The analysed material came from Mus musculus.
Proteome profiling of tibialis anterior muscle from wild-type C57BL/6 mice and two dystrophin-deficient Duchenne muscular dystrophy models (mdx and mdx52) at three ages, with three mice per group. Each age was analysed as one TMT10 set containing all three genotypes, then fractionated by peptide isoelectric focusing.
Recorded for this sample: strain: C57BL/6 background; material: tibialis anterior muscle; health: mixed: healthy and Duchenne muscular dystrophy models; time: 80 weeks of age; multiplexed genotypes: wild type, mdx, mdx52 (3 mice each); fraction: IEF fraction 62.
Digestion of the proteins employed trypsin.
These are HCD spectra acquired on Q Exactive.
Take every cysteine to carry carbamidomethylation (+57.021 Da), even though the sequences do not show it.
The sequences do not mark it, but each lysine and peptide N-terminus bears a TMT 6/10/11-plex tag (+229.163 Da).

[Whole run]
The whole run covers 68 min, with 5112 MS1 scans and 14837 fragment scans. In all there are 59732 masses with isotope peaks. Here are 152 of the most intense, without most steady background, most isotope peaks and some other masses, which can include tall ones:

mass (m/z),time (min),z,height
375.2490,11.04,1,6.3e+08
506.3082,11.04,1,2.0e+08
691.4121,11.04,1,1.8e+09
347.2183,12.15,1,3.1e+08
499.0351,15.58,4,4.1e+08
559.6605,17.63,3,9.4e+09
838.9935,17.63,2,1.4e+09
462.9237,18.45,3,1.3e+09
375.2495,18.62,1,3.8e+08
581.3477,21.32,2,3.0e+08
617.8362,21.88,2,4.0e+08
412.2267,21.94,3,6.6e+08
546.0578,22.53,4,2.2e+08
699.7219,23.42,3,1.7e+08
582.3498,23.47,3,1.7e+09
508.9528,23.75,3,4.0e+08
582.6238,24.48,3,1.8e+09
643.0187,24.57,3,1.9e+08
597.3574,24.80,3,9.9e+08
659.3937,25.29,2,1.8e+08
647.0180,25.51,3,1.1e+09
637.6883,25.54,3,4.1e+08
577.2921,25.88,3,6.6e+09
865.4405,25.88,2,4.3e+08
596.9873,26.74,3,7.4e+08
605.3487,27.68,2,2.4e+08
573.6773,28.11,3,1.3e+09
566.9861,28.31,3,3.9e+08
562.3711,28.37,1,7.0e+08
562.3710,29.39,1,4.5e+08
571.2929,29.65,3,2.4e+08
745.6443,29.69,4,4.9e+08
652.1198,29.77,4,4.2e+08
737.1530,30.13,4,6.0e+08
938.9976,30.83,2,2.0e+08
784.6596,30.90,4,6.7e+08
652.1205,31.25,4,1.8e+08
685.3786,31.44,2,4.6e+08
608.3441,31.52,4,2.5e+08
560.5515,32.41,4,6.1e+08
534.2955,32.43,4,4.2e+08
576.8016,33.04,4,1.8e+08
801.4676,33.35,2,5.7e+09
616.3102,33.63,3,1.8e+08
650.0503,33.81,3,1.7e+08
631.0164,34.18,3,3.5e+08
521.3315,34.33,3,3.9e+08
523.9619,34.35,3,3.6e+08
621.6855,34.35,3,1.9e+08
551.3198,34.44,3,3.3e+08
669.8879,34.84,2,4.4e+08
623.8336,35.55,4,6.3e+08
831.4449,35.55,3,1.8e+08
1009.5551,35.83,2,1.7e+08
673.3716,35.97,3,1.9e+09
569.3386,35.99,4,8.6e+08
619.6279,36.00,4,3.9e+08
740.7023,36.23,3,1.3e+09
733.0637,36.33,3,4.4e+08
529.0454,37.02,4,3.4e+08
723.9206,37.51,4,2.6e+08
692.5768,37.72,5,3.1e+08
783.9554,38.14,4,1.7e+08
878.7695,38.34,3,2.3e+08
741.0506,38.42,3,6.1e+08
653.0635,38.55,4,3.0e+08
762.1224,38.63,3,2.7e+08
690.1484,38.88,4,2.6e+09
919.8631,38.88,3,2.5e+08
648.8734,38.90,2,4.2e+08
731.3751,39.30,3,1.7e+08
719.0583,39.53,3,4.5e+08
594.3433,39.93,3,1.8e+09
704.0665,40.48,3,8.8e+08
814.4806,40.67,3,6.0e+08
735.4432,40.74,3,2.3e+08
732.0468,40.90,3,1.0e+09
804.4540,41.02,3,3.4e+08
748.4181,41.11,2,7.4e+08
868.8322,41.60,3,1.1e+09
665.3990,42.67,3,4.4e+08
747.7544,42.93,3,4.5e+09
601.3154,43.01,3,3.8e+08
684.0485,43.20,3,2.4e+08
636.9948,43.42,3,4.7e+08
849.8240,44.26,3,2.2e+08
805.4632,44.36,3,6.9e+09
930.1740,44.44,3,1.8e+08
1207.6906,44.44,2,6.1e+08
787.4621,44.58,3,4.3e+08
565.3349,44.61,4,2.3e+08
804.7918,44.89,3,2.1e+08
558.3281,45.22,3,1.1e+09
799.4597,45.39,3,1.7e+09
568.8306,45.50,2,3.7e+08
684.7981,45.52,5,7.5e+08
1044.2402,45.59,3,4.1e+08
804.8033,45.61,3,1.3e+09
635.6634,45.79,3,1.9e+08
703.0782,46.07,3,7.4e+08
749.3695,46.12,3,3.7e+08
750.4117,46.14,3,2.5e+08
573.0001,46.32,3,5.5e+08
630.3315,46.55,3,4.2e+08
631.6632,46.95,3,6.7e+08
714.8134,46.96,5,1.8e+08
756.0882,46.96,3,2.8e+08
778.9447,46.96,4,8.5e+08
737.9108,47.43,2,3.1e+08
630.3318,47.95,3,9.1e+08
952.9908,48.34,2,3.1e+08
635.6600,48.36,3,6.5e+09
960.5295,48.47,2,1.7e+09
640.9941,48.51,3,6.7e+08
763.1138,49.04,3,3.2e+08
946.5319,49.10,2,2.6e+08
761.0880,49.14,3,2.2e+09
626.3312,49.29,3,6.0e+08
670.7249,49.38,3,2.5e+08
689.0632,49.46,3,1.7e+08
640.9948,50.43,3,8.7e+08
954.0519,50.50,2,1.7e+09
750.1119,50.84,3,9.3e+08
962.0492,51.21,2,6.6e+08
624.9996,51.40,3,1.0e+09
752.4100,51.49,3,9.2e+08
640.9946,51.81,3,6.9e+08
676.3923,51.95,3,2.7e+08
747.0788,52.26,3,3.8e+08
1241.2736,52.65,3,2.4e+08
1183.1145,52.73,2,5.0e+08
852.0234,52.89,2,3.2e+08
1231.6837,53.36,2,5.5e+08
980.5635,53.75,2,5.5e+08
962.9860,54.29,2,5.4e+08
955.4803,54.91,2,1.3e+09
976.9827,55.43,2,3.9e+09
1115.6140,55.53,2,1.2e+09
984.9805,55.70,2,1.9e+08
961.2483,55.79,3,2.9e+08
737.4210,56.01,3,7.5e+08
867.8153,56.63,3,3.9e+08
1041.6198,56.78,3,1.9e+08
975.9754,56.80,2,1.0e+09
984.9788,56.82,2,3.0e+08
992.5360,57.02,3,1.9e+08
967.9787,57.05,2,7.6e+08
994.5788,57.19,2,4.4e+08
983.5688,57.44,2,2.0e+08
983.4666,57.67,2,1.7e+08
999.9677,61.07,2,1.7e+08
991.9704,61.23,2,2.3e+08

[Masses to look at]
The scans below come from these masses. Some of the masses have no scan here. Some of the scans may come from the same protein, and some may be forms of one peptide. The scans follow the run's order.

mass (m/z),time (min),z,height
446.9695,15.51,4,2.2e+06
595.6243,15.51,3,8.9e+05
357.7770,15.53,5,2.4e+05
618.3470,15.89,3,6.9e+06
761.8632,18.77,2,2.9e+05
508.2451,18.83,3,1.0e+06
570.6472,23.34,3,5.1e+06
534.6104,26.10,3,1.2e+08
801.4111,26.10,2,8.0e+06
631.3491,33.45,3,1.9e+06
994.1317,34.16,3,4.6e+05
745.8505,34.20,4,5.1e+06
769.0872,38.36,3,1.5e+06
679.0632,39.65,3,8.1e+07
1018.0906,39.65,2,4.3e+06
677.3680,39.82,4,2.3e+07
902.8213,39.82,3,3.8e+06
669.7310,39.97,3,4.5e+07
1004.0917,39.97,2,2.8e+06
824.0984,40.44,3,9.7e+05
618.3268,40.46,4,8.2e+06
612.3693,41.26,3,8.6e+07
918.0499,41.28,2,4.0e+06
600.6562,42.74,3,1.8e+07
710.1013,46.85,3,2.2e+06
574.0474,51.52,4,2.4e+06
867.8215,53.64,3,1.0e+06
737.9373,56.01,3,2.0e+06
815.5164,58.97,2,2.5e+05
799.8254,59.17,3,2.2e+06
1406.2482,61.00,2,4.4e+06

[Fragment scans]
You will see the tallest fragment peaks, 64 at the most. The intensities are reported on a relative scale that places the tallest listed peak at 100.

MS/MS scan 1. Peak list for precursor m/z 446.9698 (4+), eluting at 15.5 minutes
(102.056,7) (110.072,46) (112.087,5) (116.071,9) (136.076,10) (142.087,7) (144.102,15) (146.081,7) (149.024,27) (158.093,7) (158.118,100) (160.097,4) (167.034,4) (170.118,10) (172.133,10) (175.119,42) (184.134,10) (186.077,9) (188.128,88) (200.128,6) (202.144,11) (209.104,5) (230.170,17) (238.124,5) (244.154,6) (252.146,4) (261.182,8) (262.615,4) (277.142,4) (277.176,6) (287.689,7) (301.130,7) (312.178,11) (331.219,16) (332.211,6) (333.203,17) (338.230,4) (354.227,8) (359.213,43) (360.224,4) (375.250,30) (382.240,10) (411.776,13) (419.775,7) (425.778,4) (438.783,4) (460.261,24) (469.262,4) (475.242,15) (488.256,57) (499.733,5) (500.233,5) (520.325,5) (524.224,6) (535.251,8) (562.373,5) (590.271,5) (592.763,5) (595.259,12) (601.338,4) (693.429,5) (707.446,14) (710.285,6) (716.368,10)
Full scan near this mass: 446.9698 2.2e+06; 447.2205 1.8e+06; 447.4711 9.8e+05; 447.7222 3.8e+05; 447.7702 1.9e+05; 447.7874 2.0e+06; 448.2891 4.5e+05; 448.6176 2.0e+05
Assignments:
y1 +R 175.119
y2 +H 312.178
y3 +Y 475.242
y3²⁺ 238.124
y4 +D 590.271
y7²⁺ +HRD 499.733
y8²⁺ +A 535.251
y9²⁺ +D 592.763
b1 +E 359.213
b2 +E 488.256
b3 +I 601.338
b4 +D 716.368
y1-NH3 158.093
a1 331.219
a2 460.261
HRDD internal 524.224
immonium E 102.056
immonium H 110.072
immonium R-NH3 112.087
immonium Y 136.076
whole tag 230.170
y7²⁺ isotope 500.233
Proposed peptide: EEIDAHRDDYHR (prob. 99%)

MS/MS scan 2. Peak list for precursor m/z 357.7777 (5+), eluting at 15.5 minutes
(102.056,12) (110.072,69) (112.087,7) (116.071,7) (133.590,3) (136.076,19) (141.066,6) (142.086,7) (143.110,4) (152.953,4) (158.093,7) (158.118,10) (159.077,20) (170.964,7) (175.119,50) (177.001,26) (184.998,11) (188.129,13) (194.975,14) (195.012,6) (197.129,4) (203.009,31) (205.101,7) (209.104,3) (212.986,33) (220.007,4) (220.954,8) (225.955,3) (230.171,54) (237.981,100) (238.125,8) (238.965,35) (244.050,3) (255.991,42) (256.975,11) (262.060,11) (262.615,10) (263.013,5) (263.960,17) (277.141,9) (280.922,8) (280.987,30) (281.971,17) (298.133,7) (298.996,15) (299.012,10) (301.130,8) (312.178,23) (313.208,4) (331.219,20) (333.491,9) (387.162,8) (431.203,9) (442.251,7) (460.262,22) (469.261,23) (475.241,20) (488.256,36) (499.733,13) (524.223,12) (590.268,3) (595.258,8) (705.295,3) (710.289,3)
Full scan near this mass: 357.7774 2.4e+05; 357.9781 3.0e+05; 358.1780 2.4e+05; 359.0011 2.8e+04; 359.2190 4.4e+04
The same neutral mass as scan 1, in a different charge state and at about the same time. The peaks in common include that scan's b2, y1, y2, y3, y3²⁺, y4 and y7²⁺.
Assignments:
y1 +R 175.119
y2 +H 312.178
y3 +Y 475.241
y3²⁺ 238.125
y4 +D 590.268
y5 +D 705.295
y6²⁺ +R 431.203
y7²⁺ +H 499.733
y7³⁺ 333.491
b2 +EE 488.256
y1-NH3 158.093
a1 331.219
a2 460.262
RDD internal 387.162
HRDD internal 524.223
immonium E 102.056
immonium H 110.072
immonium R-NH3 112.087
immonium Y 136.076
whole tag 230.171
Proposed peptide: EEIDAHRDDYHR (prob. 99%)

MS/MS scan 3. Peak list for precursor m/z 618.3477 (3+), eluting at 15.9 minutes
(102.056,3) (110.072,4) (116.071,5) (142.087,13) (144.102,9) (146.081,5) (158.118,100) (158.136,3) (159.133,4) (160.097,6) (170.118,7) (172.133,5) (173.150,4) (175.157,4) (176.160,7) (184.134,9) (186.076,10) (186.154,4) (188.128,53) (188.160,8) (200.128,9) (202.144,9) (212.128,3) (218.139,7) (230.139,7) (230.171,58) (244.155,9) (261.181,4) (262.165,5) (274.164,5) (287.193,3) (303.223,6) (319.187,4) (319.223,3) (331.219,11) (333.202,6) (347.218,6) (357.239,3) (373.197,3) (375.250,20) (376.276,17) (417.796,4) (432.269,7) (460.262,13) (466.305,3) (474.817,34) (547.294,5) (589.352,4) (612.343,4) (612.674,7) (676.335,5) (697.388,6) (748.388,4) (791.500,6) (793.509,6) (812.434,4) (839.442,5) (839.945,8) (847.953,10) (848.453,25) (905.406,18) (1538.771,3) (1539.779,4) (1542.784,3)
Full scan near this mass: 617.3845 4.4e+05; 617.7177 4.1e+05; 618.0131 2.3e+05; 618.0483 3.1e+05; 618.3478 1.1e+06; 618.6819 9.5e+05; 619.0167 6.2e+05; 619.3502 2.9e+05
Assignments:
y1 +K 376.276
y3²⁺ +TK 417.796
y4²⁺ +N 474.817
y6²⁺ +ND 589.352
y8²⁺ +SE 697.388
b1 +T 331.219
b2 +E 460.262
b3 +S 547.294
b4 +E 676.335
b6 +ND 905.406
y4-NH3²⁺ 466.305
a1 303.223
a2 432.269
precursor-H2O³⁺ 612.343
precursor-NH3³⁺ 612.674
immonium E 102.056
whole tag 230.171
Proposed peptide: TESENDNTKK (prob. 99%)

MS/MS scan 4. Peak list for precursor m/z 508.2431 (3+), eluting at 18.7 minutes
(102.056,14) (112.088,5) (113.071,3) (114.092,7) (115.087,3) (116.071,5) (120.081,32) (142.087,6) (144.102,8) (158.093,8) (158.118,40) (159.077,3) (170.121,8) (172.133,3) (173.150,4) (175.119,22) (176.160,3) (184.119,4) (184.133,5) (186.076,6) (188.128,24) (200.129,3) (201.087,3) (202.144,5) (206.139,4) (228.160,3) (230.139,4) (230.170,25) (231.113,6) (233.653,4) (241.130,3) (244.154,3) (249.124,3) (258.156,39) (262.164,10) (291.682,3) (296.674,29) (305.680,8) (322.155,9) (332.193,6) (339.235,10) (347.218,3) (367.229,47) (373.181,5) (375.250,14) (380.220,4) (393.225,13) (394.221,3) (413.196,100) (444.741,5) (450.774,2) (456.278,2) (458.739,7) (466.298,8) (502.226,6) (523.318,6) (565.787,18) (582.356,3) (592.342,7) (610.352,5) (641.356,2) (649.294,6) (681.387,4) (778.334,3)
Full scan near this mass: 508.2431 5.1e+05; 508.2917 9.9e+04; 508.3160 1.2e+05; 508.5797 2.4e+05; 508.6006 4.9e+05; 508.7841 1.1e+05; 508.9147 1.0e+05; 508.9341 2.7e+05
Assignments:
y1 +R 175.119
y2 +M(+15.99) 322.155
b1 +H 367.229
b1²⁺ 184.119
b2 +V 466.298
b2²⁺ 233.653
b3 +G 523.318
b3²⁺ 262.164
b4 +S 610.352
b4²⁺ 305.680
b5 +A 681.387
y1-NH3 158.093
y2-CH4SO 258.156
y3-CH4SO 373.181
y4-CH4SO 502.226
y5-CH4SO 649.294
y6-CH4SO 778.334
b4-H2O 592.342
b4-H2O²⁺ 296.674
b5-H2O²⁺ 332.193
a1 339.235
a4 582.356
immonium E 102.056
immonium R-NH3 112.088
immonium F 120.081
whole tag 230.170
Proposed peptide: HVGSAEFEDM(+15.99)R (prob. 98%)

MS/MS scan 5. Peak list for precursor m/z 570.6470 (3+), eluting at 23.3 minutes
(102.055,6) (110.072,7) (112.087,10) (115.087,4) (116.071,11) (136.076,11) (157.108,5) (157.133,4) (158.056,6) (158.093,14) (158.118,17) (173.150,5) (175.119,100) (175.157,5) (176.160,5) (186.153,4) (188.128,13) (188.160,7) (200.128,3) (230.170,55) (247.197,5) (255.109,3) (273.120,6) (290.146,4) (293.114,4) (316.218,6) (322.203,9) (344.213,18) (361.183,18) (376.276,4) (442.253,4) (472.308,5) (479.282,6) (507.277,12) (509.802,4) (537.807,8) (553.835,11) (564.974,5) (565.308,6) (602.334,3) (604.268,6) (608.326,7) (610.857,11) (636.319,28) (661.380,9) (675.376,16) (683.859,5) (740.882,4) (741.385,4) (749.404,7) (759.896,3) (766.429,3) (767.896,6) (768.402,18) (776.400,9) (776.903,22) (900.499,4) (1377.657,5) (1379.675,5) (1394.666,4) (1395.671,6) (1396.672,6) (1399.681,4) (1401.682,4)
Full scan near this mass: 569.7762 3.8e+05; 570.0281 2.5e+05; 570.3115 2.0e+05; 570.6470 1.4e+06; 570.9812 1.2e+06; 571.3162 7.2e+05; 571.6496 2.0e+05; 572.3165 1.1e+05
Assignments:
y1 +R 175.119
y2 +D 290.146
y3 +A 361.183
y5 +NE 604.268
y7²⁺ +IK 537.807
y8²⁺ +E 602.334
y9²⁺ +Y 683.859
b1 +N 344.213
b2 +Y 507.277
b3 +E 636.319
b4 +I 749.404
b5²⁺ +K 553.835
b6²⁺ +N 610.857
b7²⁺ +E 675.376
b9²⁺ +AD 768.402
y1-H2O 157.108
y1-NH3 158.093
y2-NH3 273.120
b9-NH3²⁺ 759.896
a1 316.218
a2 479.282
a3 608.326
precursor-NH3³⁺ 564.974
YE internal 293.114
KN internal 472.308
immonium E 102.055
immonium R-NH3 112.087
immonium Y 136.076
whole tag 230.170
precursor-NH3³⁺ isotope 565.308
Proposed peptide: NYEIKNEADR (prob. 99%)

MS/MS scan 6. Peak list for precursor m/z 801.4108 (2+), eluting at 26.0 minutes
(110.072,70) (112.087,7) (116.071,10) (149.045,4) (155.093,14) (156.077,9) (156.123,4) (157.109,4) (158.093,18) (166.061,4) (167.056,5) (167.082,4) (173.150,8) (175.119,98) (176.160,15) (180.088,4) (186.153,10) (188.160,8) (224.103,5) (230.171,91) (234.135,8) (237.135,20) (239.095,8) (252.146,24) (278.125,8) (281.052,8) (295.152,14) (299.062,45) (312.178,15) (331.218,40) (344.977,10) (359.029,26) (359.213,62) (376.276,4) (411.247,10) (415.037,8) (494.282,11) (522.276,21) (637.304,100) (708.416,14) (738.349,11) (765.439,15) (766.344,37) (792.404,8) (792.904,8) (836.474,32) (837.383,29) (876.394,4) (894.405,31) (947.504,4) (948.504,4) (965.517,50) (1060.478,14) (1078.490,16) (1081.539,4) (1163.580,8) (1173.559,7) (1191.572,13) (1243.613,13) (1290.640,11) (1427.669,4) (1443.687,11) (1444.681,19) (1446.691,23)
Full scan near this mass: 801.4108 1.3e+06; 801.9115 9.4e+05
Assignments:
y1 +R 175.119
y2 +H 312.178
y3 +V 411.247
y6 +PSI 708.416
y7 +G 765.439
y8 +A 836.474
y9 +E 965.517
y11 +YD 1243.613
b1 +E 359.213
b2 +Y 522.276
b3 +D 637.304
b4 +E 766.344
b5 +A 837.383
b6 +G 894.405
b8 +PS 1078.490
b9 +I 1191.572
b10 +V 1290.640
y1-H2O 157.109
y1-NH3 158.093
y2-NH3 295.152
y9-H2O 947.504
b6-H2O 876.394
b8-H2O 1060.478
b9-H2O 1173.559
a1 331.218
a2 494.282
a4 738.349
a9 1163.580
precursor-H2O²⁺ 792.404
precursor-NH3²⁺ 792.904
VH internal 237.135
immonium H 110.072
immonium R-NH3 112.087
whole tag 230.171
y9-H2O isotope 948.504
Proposed peptide: EYDEAGPSIVHR (prob. 99%)

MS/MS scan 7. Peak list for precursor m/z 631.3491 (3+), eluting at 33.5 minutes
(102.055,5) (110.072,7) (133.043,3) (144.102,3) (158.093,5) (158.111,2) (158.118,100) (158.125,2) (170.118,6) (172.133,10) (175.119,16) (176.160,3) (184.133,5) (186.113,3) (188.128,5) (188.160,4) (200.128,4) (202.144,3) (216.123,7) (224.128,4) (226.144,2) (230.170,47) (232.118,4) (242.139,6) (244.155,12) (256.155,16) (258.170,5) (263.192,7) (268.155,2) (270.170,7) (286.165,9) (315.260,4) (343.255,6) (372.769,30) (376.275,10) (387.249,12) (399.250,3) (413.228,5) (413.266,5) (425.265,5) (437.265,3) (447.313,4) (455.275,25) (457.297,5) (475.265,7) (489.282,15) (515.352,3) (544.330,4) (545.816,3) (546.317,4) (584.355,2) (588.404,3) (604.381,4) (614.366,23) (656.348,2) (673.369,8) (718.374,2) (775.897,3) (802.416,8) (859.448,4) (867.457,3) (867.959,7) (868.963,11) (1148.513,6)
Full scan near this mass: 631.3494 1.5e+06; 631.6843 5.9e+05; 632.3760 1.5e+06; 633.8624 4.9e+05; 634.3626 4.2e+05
Assignments:
y1 +R 175.119
y4²⁺ +VLK 372.769
y7²⁺ +CAD 545.816
y10²⁺ +SEE 718.374
b1 +L 343.255
b2 +N 457.297
b3 +S 544.330
b4 +E 673.369
b5 +E 802.416
b8 +CAD 1148.513
y1-NH3 158.093
y2-NH3 515.352
b4-NH3 656.348
a1 315.260
immonium E 102.055
immonium C(cam) 133.043
whole tag 230.170
Proposed peptide: LNSEECADVLKR (prob. 99%)

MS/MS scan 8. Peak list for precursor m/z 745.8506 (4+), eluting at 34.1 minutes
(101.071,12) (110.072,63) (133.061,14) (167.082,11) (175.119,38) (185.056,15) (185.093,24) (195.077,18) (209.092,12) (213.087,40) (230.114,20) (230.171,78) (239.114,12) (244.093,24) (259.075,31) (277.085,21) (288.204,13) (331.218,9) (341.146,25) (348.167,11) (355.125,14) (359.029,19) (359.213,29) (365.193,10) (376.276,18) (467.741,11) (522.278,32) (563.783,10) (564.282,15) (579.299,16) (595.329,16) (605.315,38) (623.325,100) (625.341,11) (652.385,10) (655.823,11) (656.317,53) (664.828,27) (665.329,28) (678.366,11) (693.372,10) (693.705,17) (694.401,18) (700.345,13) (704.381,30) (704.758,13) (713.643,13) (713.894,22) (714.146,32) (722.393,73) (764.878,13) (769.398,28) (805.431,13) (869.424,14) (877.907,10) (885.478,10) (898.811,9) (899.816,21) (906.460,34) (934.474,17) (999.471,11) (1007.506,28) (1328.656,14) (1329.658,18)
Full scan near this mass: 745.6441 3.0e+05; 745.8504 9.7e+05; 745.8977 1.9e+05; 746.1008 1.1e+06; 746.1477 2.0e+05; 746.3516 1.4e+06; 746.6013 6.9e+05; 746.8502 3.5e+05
Assignments:
y1 +R 175.119
y2 +W(+3.99) 365.193
y4 +YQ 656.317
y5 +I 769.398
y6 +H 906.460
y7 +T 1007.506
y10 +PSH 1328.656
y10²⁺ 664.828
y11²⁺ +A 700.345
b1 +E 359.213
b2 +Y 522.278
b3 +T 623.325
b4 +V 722.393
b5 +M(+15.99) 869.424
y2-NH3 348.167
y8-H2O²⁺ 563.783
y10-H2O²⁺ 655.823
b3-H2O 605.315
b4-H2O 704.381
b5-CH4SO 805.431
b6-CH4SO 934.474
a1 331.218
a3 595.329
a4 694.401
PS-H2O internal 167.082
PS internal 185.093
PD internal 213.087
HT internal 239.114
DQ internal 244.093
M(+15.99)E-H2O internal 259.075
M(+15.99)E internal 277.085
PDQ internal 341.146
immonium Q 101.071
immonium H 110.072
whole tag 230.171
y10²⁺ isotope 665.329
y10 isotope 1329.658
Proposed peptide: EYTVM(+15.99)EPDQDGAAPSHTHIYQW(+3.99)R (prob. 85%); anything else (prob. 15%)

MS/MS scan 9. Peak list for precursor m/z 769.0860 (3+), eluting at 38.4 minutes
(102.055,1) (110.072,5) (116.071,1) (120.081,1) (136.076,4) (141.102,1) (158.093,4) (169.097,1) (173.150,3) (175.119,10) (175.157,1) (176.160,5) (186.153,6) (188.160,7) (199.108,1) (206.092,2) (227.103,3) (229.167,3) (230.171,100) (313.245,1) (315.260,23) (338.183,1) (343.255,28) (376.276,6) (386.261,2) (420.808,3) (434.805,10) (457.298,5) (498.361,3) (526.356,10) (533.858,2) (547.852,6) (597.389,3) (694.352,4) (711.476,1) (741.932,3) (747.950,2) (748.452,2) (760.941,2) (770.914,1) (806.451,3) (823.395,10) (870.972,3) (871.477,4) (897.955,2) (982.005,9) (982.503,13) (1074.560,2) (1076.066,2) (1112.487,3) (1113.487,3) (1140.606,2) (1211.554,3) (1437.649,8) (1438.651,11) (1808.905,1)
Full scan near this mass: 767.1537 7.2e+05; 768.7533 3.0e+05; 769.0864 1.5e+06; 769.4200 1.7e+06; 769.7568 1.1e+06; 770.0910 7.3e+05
Assignments: no ion series assigned
Proposed peptide: no peptide assigned

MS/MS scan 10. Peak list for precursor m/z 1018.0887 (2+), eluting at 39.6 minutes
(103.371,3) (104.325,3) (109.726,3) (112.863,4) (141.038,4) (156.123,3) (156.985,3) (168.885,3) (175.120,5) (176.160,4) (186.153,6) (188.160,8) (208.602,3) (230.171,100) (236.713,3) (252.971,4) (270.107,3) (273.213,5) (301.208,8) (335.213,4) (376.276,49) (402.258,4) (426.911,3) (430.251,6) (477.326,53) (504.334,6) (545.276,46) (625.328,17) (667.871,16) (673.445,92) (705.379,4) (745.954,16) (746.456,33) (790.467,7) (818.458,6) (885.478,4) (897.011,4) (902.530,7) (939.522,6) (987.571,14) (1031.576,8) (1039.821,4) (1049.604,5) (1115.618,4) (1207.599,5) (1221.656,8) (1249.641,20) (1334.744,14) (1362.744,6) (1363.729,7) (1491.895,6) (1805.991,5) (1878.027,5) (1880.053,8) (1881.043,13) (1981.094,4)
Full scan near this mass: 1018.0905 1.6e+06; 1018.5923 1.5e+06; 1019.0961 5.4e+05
Assignments:
y1 +K 376.276
y2 +T 477.326
y4 +PV 673.445
y8²⁺ 745.954
b1 +A 301.208
b2 +E 430.251
b3 +D 545.276
b4 +K 902.530
b5 +E 1031.576
b6 +W(+31.99) 1249.641
b6²⁺ 625.328
b7 +I 1362.744
y6-NH3 987.571
a1 273.213
a2 402.258
a6 1221.656
a7 1334.744
KEW(+31.99) internal 705.379
KEW(+31.99)I internal 818.458
whole tag 230.171
Proposed peptide: AEDKEW(+31.99)IPVTK (prob. 90%)

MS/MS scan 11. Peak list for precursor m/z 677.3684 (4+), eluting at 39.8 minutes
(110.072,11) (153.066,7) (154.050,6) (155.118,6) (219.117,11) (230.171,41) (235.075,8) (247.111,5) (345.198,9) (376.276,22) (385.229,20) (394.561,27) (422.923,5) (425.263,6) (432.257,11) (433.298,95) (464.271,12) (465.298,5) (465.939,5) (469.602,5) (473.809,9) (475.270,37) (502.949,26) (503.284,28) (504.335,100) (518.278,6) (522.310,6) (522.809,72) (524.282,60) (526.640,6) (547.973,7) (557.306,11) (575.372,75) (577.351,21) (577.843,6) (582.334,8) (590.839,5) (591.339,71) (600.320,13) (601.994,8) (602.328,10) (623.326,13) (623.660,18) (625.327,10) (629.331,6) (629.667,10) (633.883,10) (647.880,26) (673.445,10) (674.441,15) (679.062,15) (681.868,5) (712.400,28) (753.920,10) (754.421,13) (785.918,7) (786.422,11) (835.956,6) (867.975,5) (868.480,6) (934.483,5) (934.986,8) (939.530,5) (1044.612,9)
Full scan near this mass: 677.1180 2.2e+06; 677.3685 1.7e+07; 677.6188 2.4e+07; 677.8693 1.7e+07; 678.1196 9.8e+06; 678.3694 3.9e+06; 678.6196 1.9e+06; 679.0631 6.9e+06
Assignments:
y1 +K 376.276
y2 +G 433.298
y3 +A 504.335
y4 +A 575.372
y5 +V 674.441
b1 +D 345.198
b4²⁺ +LNK 465.298
b5 +D 1044.612
b5²⁺ 522.809
b6²⁺ +H 591.339
b6³⁺ 394.561
b7²⁺ +I 647.880
b7³⁺ 432.257
b8²⁺ +E 712.400
b8³⁺ 475.270
b9²⁺ +M(+15.99) 785.918
b9³⁺ 524.282
b10³⁺ +V 557.306
b11³⁺ +E 600.320
b12³⁺ +S 629.331
b6-H2O²⁺ 582.334
b12-H2O²⁺ 934.483
b12-NH3²⁺ 934.986
M(+15.99)V-CO internal 219.117
SM(+15.99) internal 235.075
M(+15.99)V internal 247.111
immonium H 110.072
whole tag 230.171
b12³⁺ isotope 629.667
b9²⁺ isotope 786.422
Proposed peptide: DLNKDHIEM(+15.99)VESM(+15.99)VAAGK (prob. 99%)

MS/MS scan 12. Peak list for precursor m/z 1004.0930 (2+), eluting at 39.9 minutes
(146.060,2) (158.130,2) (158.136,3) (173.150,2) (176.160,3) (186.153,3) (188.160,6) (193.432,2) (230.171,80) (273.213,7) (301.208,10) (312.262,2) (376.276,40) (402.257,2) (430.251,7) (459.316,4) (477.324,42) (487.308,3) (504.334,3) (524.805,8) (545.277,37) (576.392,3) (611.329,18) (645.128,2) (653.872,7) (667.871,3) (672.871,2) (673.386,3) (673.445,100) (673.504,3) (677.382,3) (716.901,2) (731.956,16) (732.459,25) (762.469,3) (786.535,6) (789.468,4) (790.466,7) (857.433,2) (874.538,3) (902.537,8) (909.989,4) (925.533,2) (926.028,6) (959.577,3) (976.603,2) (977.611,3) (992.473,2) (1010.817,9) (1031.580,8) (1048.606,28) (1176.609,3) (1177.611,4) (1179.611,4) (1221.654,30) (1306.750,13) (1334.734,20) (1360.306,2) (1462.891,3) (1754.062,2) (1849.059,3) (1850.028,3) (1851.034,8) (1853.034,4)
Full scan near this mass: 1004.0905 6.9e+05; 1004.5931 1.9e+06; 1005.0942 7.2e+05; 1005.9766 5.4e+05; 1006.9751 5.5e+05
Against scan 10, this peptide measures about 27.99 Da lighter. The peaks in common include scan 10's b1, b2, b3, b4, b5, y1, y2 and y4. Moved by the same mass, divided by the ion's charge: scan 10's b6 to 1221.654, b6²⁺ to 611.329, b7 to 1334.734, y8²⁺ to 731.956.
Assignments:
y1 +K 376.276
y2 +T 477.324
y3 +V 576.392
y4 +P 673.445
y5 +I 786.535
y6 +W(+3.99) 976.603
y8²⁺ +KE 731.956
y9²⁺ +D 789.468
b1 +A 301.208
b2 +E 430.251
b3 +D 545.277
b4 +K 902.537
b5 +E 1031.580
b6 +W(+3.99) 1221.654
b6²⁺ 611.329
b7 +I 1334.734
b7²⁺ 667.871
y2-H2O 459.316
y6-NH3 959.577
a1 273.213
a2 402.257
a4 874.538
a7 1306.750
KE internal 487.308
KEW(+3.99) internal 677.382
KEW(+3.99)I internal 790.466
whole tag 230.171
y8²⁺ isotope 732.459
Proposed peptide: AEDKEW(+3.99)IPVTK (prob. 90%)

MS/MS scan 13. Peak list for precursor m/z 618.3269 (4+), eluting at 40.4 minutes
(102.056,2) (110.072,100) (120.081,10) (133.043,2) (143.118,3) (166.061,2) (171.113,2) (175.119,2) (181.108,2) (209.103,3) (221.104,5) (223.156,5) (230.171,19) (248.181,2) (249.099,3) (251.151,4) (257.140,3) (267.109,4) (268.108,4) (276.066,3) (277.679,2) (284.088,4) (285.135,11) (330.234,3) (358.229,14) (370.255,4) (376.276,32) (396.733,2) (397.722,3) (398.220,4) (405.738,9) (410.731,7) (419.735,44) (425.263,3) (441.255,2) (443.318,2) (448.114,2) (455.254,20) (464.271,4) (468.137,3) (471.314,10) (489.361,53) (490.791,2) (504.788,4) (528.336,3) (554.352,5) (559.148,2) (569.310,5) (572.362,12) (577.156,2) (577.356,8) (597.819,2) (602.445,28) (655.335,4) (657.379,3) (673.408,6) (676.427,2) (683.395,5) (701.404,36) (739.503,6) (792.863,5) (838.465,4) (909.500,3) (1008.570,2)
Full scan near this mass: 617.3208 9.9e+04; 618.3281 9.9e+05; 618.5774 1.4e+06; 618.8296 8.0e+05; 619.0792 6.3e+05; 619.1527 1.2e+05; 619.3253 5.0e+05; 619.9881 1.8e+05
Assignments:
y1 +K 376.276
y2 +L 489.361
y3 +I 602.445
y4 +H 739.503
y4²⁺ 370.255
b1 +Q 358.229
b2 +L 471.314
b3 +T 572.362
b4 +E 701.404
b5 +H 838.465
b5²⁺ 419.735
b6 +A 909.500
b6²⁺ 455.254
b7 +V 1008.570
b7²⁺ 504.788
b8²⁺ +E 569.310
b9²⁺ +G 597.819
b10²⁺ +D 655.335
b12²⁺ +CD 792.863
b3-H2O 554.352
b4-H2O 683.395
b5-H2O²⁺ 410.731
a1 330.234
a2 443.318
a4 673.408
AV-CO internal 143.118
AV internal 171.113
HA-CO internal 181.108
HA internal 209.103
HI-CO internal 223.156
EH-H2O internal 249.099
HI internal 251.151
FH-CO internal 257.140
EH internal 267.109
DC internal 276.066
FH internal 285.135
FHI internal 398.220
GDCD internal 448.114
immonium E 102.056
immonium H 110.072
immonium F 120.081
immonium C(cam) 133.043
whole tag 230.171
Proposed peptide: QLTEHAVEGDCDFHILK (prob. 99%)

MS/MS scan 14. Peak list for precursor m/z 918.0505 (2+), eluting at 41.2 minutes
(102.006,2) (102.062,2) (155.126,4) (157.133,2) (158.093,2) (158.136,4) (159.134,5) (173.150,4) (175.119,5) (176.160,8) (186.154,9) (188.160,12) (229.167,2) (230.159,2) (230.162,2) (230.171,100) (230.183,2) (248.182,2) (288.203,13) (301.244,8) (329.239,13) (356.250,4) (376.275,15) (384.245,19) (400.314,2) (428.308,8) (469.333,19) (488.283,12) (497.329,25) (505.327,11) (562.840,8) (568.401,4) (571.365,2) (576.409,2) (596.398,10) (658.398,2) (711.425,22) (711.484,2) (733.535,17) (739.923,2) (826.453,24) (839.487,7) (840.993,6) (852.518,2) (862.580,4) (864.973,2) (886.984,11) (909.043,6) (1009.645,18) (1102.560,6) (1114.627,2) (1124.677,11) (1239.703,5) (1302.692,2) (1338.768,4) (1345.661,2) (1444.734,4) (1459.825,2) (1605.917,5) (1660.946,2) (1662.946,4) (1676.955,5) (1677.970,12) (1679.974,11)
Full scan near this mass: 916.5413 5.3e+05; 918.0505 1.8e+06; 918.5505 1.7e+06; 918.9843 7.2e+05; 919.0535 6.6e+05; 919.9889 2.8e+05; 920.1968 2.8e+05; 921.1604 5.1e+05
Assignments:
y1 +K 376.275
y2 +K 733.535
y3 +E 862.580
y4 +F 1009.645
y5 +D 1124.677
y5²⁺ 562.840
y6 +D 1239.703
y7 +V 1338.768
b2 +PG 384.245
b3 +L 497.329
b4 +V 596.398
b5 +D 711.425
b6 +D 826.453
b8 +FE 1102.560
b9 +K 1459.825
a2 356.250
a3 469.333
a4 568.401
precursor-H2O²⁺ 909.043
whole tag 230.171
Proposed peptide: PGLVDDFEKK (prob. 99%)

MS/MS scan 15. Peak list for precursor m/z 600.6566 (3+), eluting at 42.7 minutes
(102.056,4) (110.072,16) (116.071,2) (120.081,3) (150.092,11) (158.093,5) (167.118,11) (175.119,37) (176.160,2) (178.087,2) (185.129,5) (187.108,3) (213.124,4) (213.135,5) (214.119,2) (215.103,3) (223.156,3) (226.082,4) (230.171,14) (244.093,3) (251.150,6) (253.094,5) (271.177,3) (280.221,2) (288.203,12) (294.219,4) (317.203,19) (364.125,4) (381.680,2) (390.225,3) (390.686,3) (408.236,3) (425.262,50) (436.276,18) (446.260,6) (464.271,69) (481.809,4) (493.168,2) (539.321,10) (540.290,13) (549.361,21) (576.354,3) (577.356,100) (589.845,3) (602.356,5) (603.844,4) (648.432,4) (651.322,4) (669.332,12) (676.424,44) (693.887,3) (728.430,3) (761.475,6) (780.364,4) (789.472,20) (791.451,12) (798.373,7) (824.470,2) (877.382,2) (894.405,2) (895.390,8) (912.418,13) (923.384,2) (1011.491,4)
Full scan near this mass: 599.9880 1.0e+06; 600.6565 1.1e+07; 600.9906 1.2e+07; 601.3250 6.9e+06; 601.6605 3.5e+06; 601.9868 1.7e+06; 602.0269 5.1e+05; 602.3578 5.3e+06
Assignments:
y1 +R 175.119
y2 +L 288.203
y3 +H 425.262
y3²⁺ 213.135
y4 +D 540.290
y5 +E 669.332
y6 +E 798.373
y7 +N 912.418
y1-NH3 158.093
y2-NH3 271.177
y3-NH3 408.236
y5-H2O 651.322
y6-H2O 780.364
y6-H2O²⁺ 390.686
y7-H2O 894.405
y7-NH3 895.390
immonium E 102.056
immonium H 110.072
immonium F 120.081
whole tag 230.171
Proposed peptide: FLVWINEEDHLR (prob. 90%)

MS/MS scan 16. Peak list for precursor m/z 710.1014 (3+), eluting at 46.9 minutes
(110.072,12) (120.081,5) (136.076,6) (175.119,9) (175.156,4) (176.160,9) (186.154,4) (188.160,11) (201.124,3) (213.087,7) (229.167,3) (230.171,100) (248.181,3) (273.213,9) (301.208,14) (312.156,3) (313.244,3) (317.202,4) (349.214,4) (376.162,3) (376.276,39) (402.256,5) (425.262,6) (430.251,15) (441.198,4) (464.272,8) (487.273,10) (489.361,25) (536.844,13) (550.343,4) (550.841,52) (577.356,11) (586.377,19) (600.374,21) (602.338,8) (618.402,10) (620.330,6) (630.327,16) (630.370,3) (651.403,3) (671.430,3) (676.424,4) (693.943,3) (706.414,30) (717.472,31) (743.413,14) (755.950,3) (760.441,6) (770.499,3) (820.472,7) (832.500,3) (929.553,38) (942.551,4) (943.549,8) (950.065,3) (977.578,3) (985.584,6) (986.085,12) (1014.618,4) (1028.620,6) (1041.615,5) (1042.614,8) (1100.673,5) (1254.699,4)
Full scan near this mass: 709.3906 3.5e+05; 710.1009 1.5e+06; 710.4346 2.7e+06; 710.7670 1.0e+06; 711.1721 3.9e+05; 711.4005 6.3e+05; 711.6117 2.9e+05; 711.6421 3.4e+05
Assignments:
y1 +K 376.276
y2 +L 489.361
y3 +E 618.402
y4 +V 717.472
y5 +D 832.500
y6 +P 929.553
y7 +V 1028.620
b1 +A 301.208
b2 +E 430.251
b3 +G 487.273
b4 +E(+14.02) 630.327
b5 +I 743.413
b6 +K 1100.673
b6²⁺ 550.841
b7²⁺ +V 600.374
b9²⁺ +PD 706.414
b10²⁺ +V 755.950
b11²⁺ +E 820.472
a1 273.213
a2 402.256
a4 602.338
PD internal 213.087
VPD internal 312.156
PDVE internal 441.198
GE(+14.02)IK internal 671.430
whole tag 230.171
Proposed peptide: AEGE(+14.02)IKVPDVELK (prob. 90%)

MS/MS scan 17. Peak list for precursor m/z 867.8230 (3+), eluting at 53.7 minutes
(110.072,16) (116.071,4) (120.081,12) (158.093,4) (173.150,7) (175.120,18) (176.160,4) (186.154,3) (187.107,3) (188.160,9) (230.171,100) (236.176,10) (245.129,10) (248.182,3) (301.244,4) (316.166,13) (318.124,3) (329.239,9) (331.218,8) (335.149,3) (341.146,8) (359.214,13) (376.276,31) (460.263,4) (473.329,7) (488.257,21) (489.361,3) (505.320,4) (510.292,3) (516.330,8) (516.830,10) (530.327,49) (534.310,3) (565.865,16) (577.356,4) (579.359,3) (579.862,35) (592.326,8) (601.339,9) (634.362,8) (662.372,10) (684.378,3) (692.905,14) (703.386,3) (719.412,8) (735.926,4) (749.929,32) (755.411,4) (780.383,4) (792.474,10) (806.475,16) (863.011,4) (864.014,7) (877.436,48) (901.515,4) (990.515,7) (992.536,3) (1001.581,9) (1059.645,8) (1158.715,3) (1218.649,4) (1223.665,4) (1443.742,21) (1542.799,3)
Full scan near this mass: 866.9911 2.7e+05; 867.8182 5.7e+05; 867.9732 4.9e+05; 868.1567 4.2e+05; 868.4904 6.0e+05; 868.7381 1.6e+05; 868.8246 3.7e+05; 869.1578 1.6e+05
Assignments:
y1 +R 175.120
y2 +C 335.149
y6 780.383
y7 +P 877.436
y8 +L 990.515
y12 1443.742
y13 +V 1542.799
b1 +E 359.214
b2 +E 488.257
b3 +I 601.339
b5 +TK 1059.645
b5²⁺ 530.327
b6 +V 1158.715
b6²⁺ 579.862
b8²⁺ +PE 692.905
b9²⁺ +N 749.929
b10²⁺ +L 806.475
b11²⁺ +L 863.011
y1-NH3 158.093
y2-NH3 318.124
b4-H2O 684.378
a1 331.218
a2 460.263
PF internal 245.129
PFA internal 316.166
PEN internal 341.146
immonium F 120.081
whole tag 230.171
Proposed peptide: EEITKVPENLLPFAVQCR (prob. 99%)

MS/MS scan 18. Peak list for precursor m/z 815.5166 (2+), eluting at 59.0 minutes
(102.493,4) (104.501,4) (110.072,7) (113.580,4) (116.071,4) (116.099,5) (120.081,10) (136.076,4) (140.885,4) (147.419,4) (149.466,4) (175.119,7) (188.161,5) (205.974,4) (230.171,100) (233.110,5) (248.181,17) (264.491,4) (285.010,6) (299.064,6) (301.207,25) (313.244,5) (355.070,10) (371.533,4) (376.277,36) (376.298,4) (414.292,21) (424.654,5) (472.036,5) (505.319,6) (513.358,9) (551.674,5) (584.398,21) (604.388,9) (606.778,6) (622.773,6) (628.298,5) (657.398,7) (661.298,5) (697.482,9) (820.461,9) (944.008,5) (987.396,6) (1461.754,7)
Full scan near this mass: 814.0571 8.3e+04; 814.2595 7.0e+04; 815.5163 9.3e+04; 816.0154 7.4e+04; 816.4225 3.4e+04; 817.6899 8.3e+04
Assignments:
y1 +K 376.277
y2 +E 505.319
y3 +V 604.388
y5 +SE 820.461
b1 +A 301.207
b2 +L 414.292
b3 +V 513.358
b4 +A 584.398
b5 +L 697.482
whole tag 230.171
Proposed peptide: ALVALLSEVEK (prob. 99%)

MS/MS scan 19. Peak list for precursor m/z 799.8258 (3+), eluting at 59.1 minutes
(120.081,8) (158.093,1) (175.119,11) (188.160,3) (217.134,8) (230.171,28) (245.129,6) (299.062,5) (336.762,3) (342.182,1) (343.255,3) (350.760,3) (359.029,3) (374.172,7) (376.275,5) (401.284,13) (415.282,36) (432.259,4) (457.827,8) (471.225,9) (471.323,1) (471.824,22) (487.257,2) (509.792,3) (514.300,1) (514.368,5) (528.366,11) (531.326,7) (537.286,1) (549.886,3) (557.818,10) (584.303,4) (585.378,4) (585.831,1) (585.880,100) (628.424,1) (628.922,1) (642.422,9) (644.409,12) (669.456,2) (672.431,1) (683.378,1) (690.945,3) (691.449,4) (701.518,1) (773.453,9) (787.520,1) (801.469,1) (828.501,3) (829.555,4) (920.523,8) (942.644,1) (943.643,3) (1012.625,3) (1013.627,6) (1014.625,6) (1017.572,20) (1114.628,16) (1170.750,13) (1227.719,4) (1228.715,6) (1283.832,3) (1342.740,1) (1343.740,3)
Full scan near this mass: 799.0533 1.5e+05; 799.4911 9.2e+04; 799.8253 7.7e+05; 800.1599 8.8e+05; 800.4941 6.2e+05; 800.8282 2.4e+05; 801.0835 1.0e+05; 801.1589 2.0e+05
Assignments:
y1 +R 175.119
y4 +TGV 432.259
y5 +V 531.326
y6 +I 644.409
y7 +E 773.453
y8 +F 920.523
y9 +P 1017.572
y10 +P 1114.628
y10²⁺ 557.818
y11 +L 1227.719
y12 +D 1342.740
b1 +L 343.255
b2²⁺ +K 350.760
b3 +E 829.555
b3²⁺ 415.282
b4 +L 942.644
b4²⁺ 471.824
b5²⁺ +I 528.366
b6 +D 1170.750
b6²⁺ 585.880
b7 +L 1283.832
b7²⁺ 642.422
b8²⁺ +P 690.945
y1-NH3 158.093
y5-NH3 514.300
PF-CO internal 217.134
PF internal 245.129
PPF internal 342.182
PFE internal 374.172
PPFE internal 471.225
PFEI internal 487.257
PPFEIV internal 683.378
immonium F 120.081
whole tag 230.171
b8²⁺ isotope 691.449
y11 isotope 1228.715
Proposed peptide: LKELIDLPPFEIVTGVR (prob. 99%)

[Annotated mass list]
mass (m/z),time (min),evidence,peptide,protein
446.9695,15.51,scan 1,EEIDAHRDDYHR,Sptb
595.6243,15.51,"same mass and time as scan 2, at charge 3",EEIDAHRDDYHR,Sptb
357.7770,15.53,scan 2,EEIDAHRDDYHR,Sptb
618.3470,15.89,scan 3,TESENDNTKK,Pdlim5
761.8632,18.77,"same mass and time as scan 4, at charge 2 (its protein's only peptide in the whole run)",HVGSAEFEDM(+15.99)R,Col6a6 (rests on one peptide)
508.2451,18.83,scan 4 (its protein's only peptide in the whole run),HVGSAEFEDM(+15.99)R,Col6a6 (rests on one peptide)
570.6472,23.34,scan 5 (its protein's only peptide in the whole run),NYEIKNEADR,Arpc3 (rests on one peptide)
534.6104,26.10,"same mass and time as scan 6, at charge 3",EYDEAGPSIVHR,Acta1 (or a close relative)
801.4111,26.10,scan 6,EYDEAGPSIVHR,Acta1 (or a close relative)
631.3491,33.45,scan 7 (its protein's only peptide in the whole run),LNSEECADVLKR,Wdr11 (rests on one peptide)
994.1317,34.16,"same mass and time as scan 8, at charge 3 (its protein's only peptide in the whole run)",EYTVM(+15.99)EPDQDGAAPSHTHIYQW(+3.99)R,Nid1 (rests on one peptide)
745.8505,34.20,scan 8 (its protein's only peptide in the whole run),EYTVM(+15.99)EPDQDGAAPSHTHIYQW(+3.99)R,Nid1 (rests on one peptide)
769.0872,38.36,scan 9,no label,-
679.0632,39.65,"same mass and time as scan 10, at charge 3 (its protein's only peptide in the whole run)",AEDKEW(+31.99)IPVTK,Rps2 (rests on one peptide)
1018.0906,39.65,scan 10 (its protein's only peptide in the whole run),AEDKEW(+31.99)IPVTK,Rps2 (rests on one peptide)
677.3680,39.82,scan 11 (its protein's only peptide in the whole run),DLNKDHIEM(+15.99)VESM(+15.99)VAAGK,Hint3 (rests on one peptide)
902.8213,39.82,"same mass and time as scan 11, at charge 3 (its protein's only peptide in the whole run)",DLNKDHIEM(+15.99)VESM(+15.99)VAAGK,Hint3 (rests on one peptide)
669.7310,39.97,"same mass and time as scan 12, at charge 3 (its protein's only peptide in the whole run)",AEDKEW(+3.99)IPVTK,Rps2 (rests on one peptide)
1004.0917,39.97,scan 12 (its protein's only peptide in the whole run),AEDKEW(+3.99)IPVTK,Rps2 (rests on one peptide)
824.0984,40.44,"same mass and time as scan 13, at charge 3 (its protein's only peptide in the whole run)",QLTEHAVEGDCDFHILK,Ahsg (rests on one peptide)
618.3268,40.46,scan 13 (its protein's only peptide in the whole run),QLTEHAVEGDCDFHILK,Ahsg (rests on one peptide)
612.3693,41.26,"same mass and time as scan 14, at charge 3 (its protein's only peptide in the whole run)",PGLVDDFEKK,Atp5pd (rests on one peptide)
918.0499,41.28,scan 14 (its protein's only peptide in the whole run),PGLVDDFEKK,Atp5pd (rests on one peptide)
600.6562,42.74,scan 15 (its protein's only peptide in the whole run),FLVWINEEDHLR,Ckb (rests on one peptide)
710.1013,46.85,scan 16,AEGE(+14.02)IKVPDVELK,Ahnak
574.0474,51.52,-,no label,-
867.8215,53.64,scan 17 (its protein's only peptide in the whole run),EEITKVPENLLPFAVQCR,Ube4a (rests on one peptide)
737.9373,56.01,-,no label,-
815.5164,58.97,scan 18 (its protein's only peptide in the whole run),ALVALLSEVEK,Syne1 (rests on one peptide)
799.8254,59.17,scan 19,LKELIDLPPFEIVTGVR,Apobec2
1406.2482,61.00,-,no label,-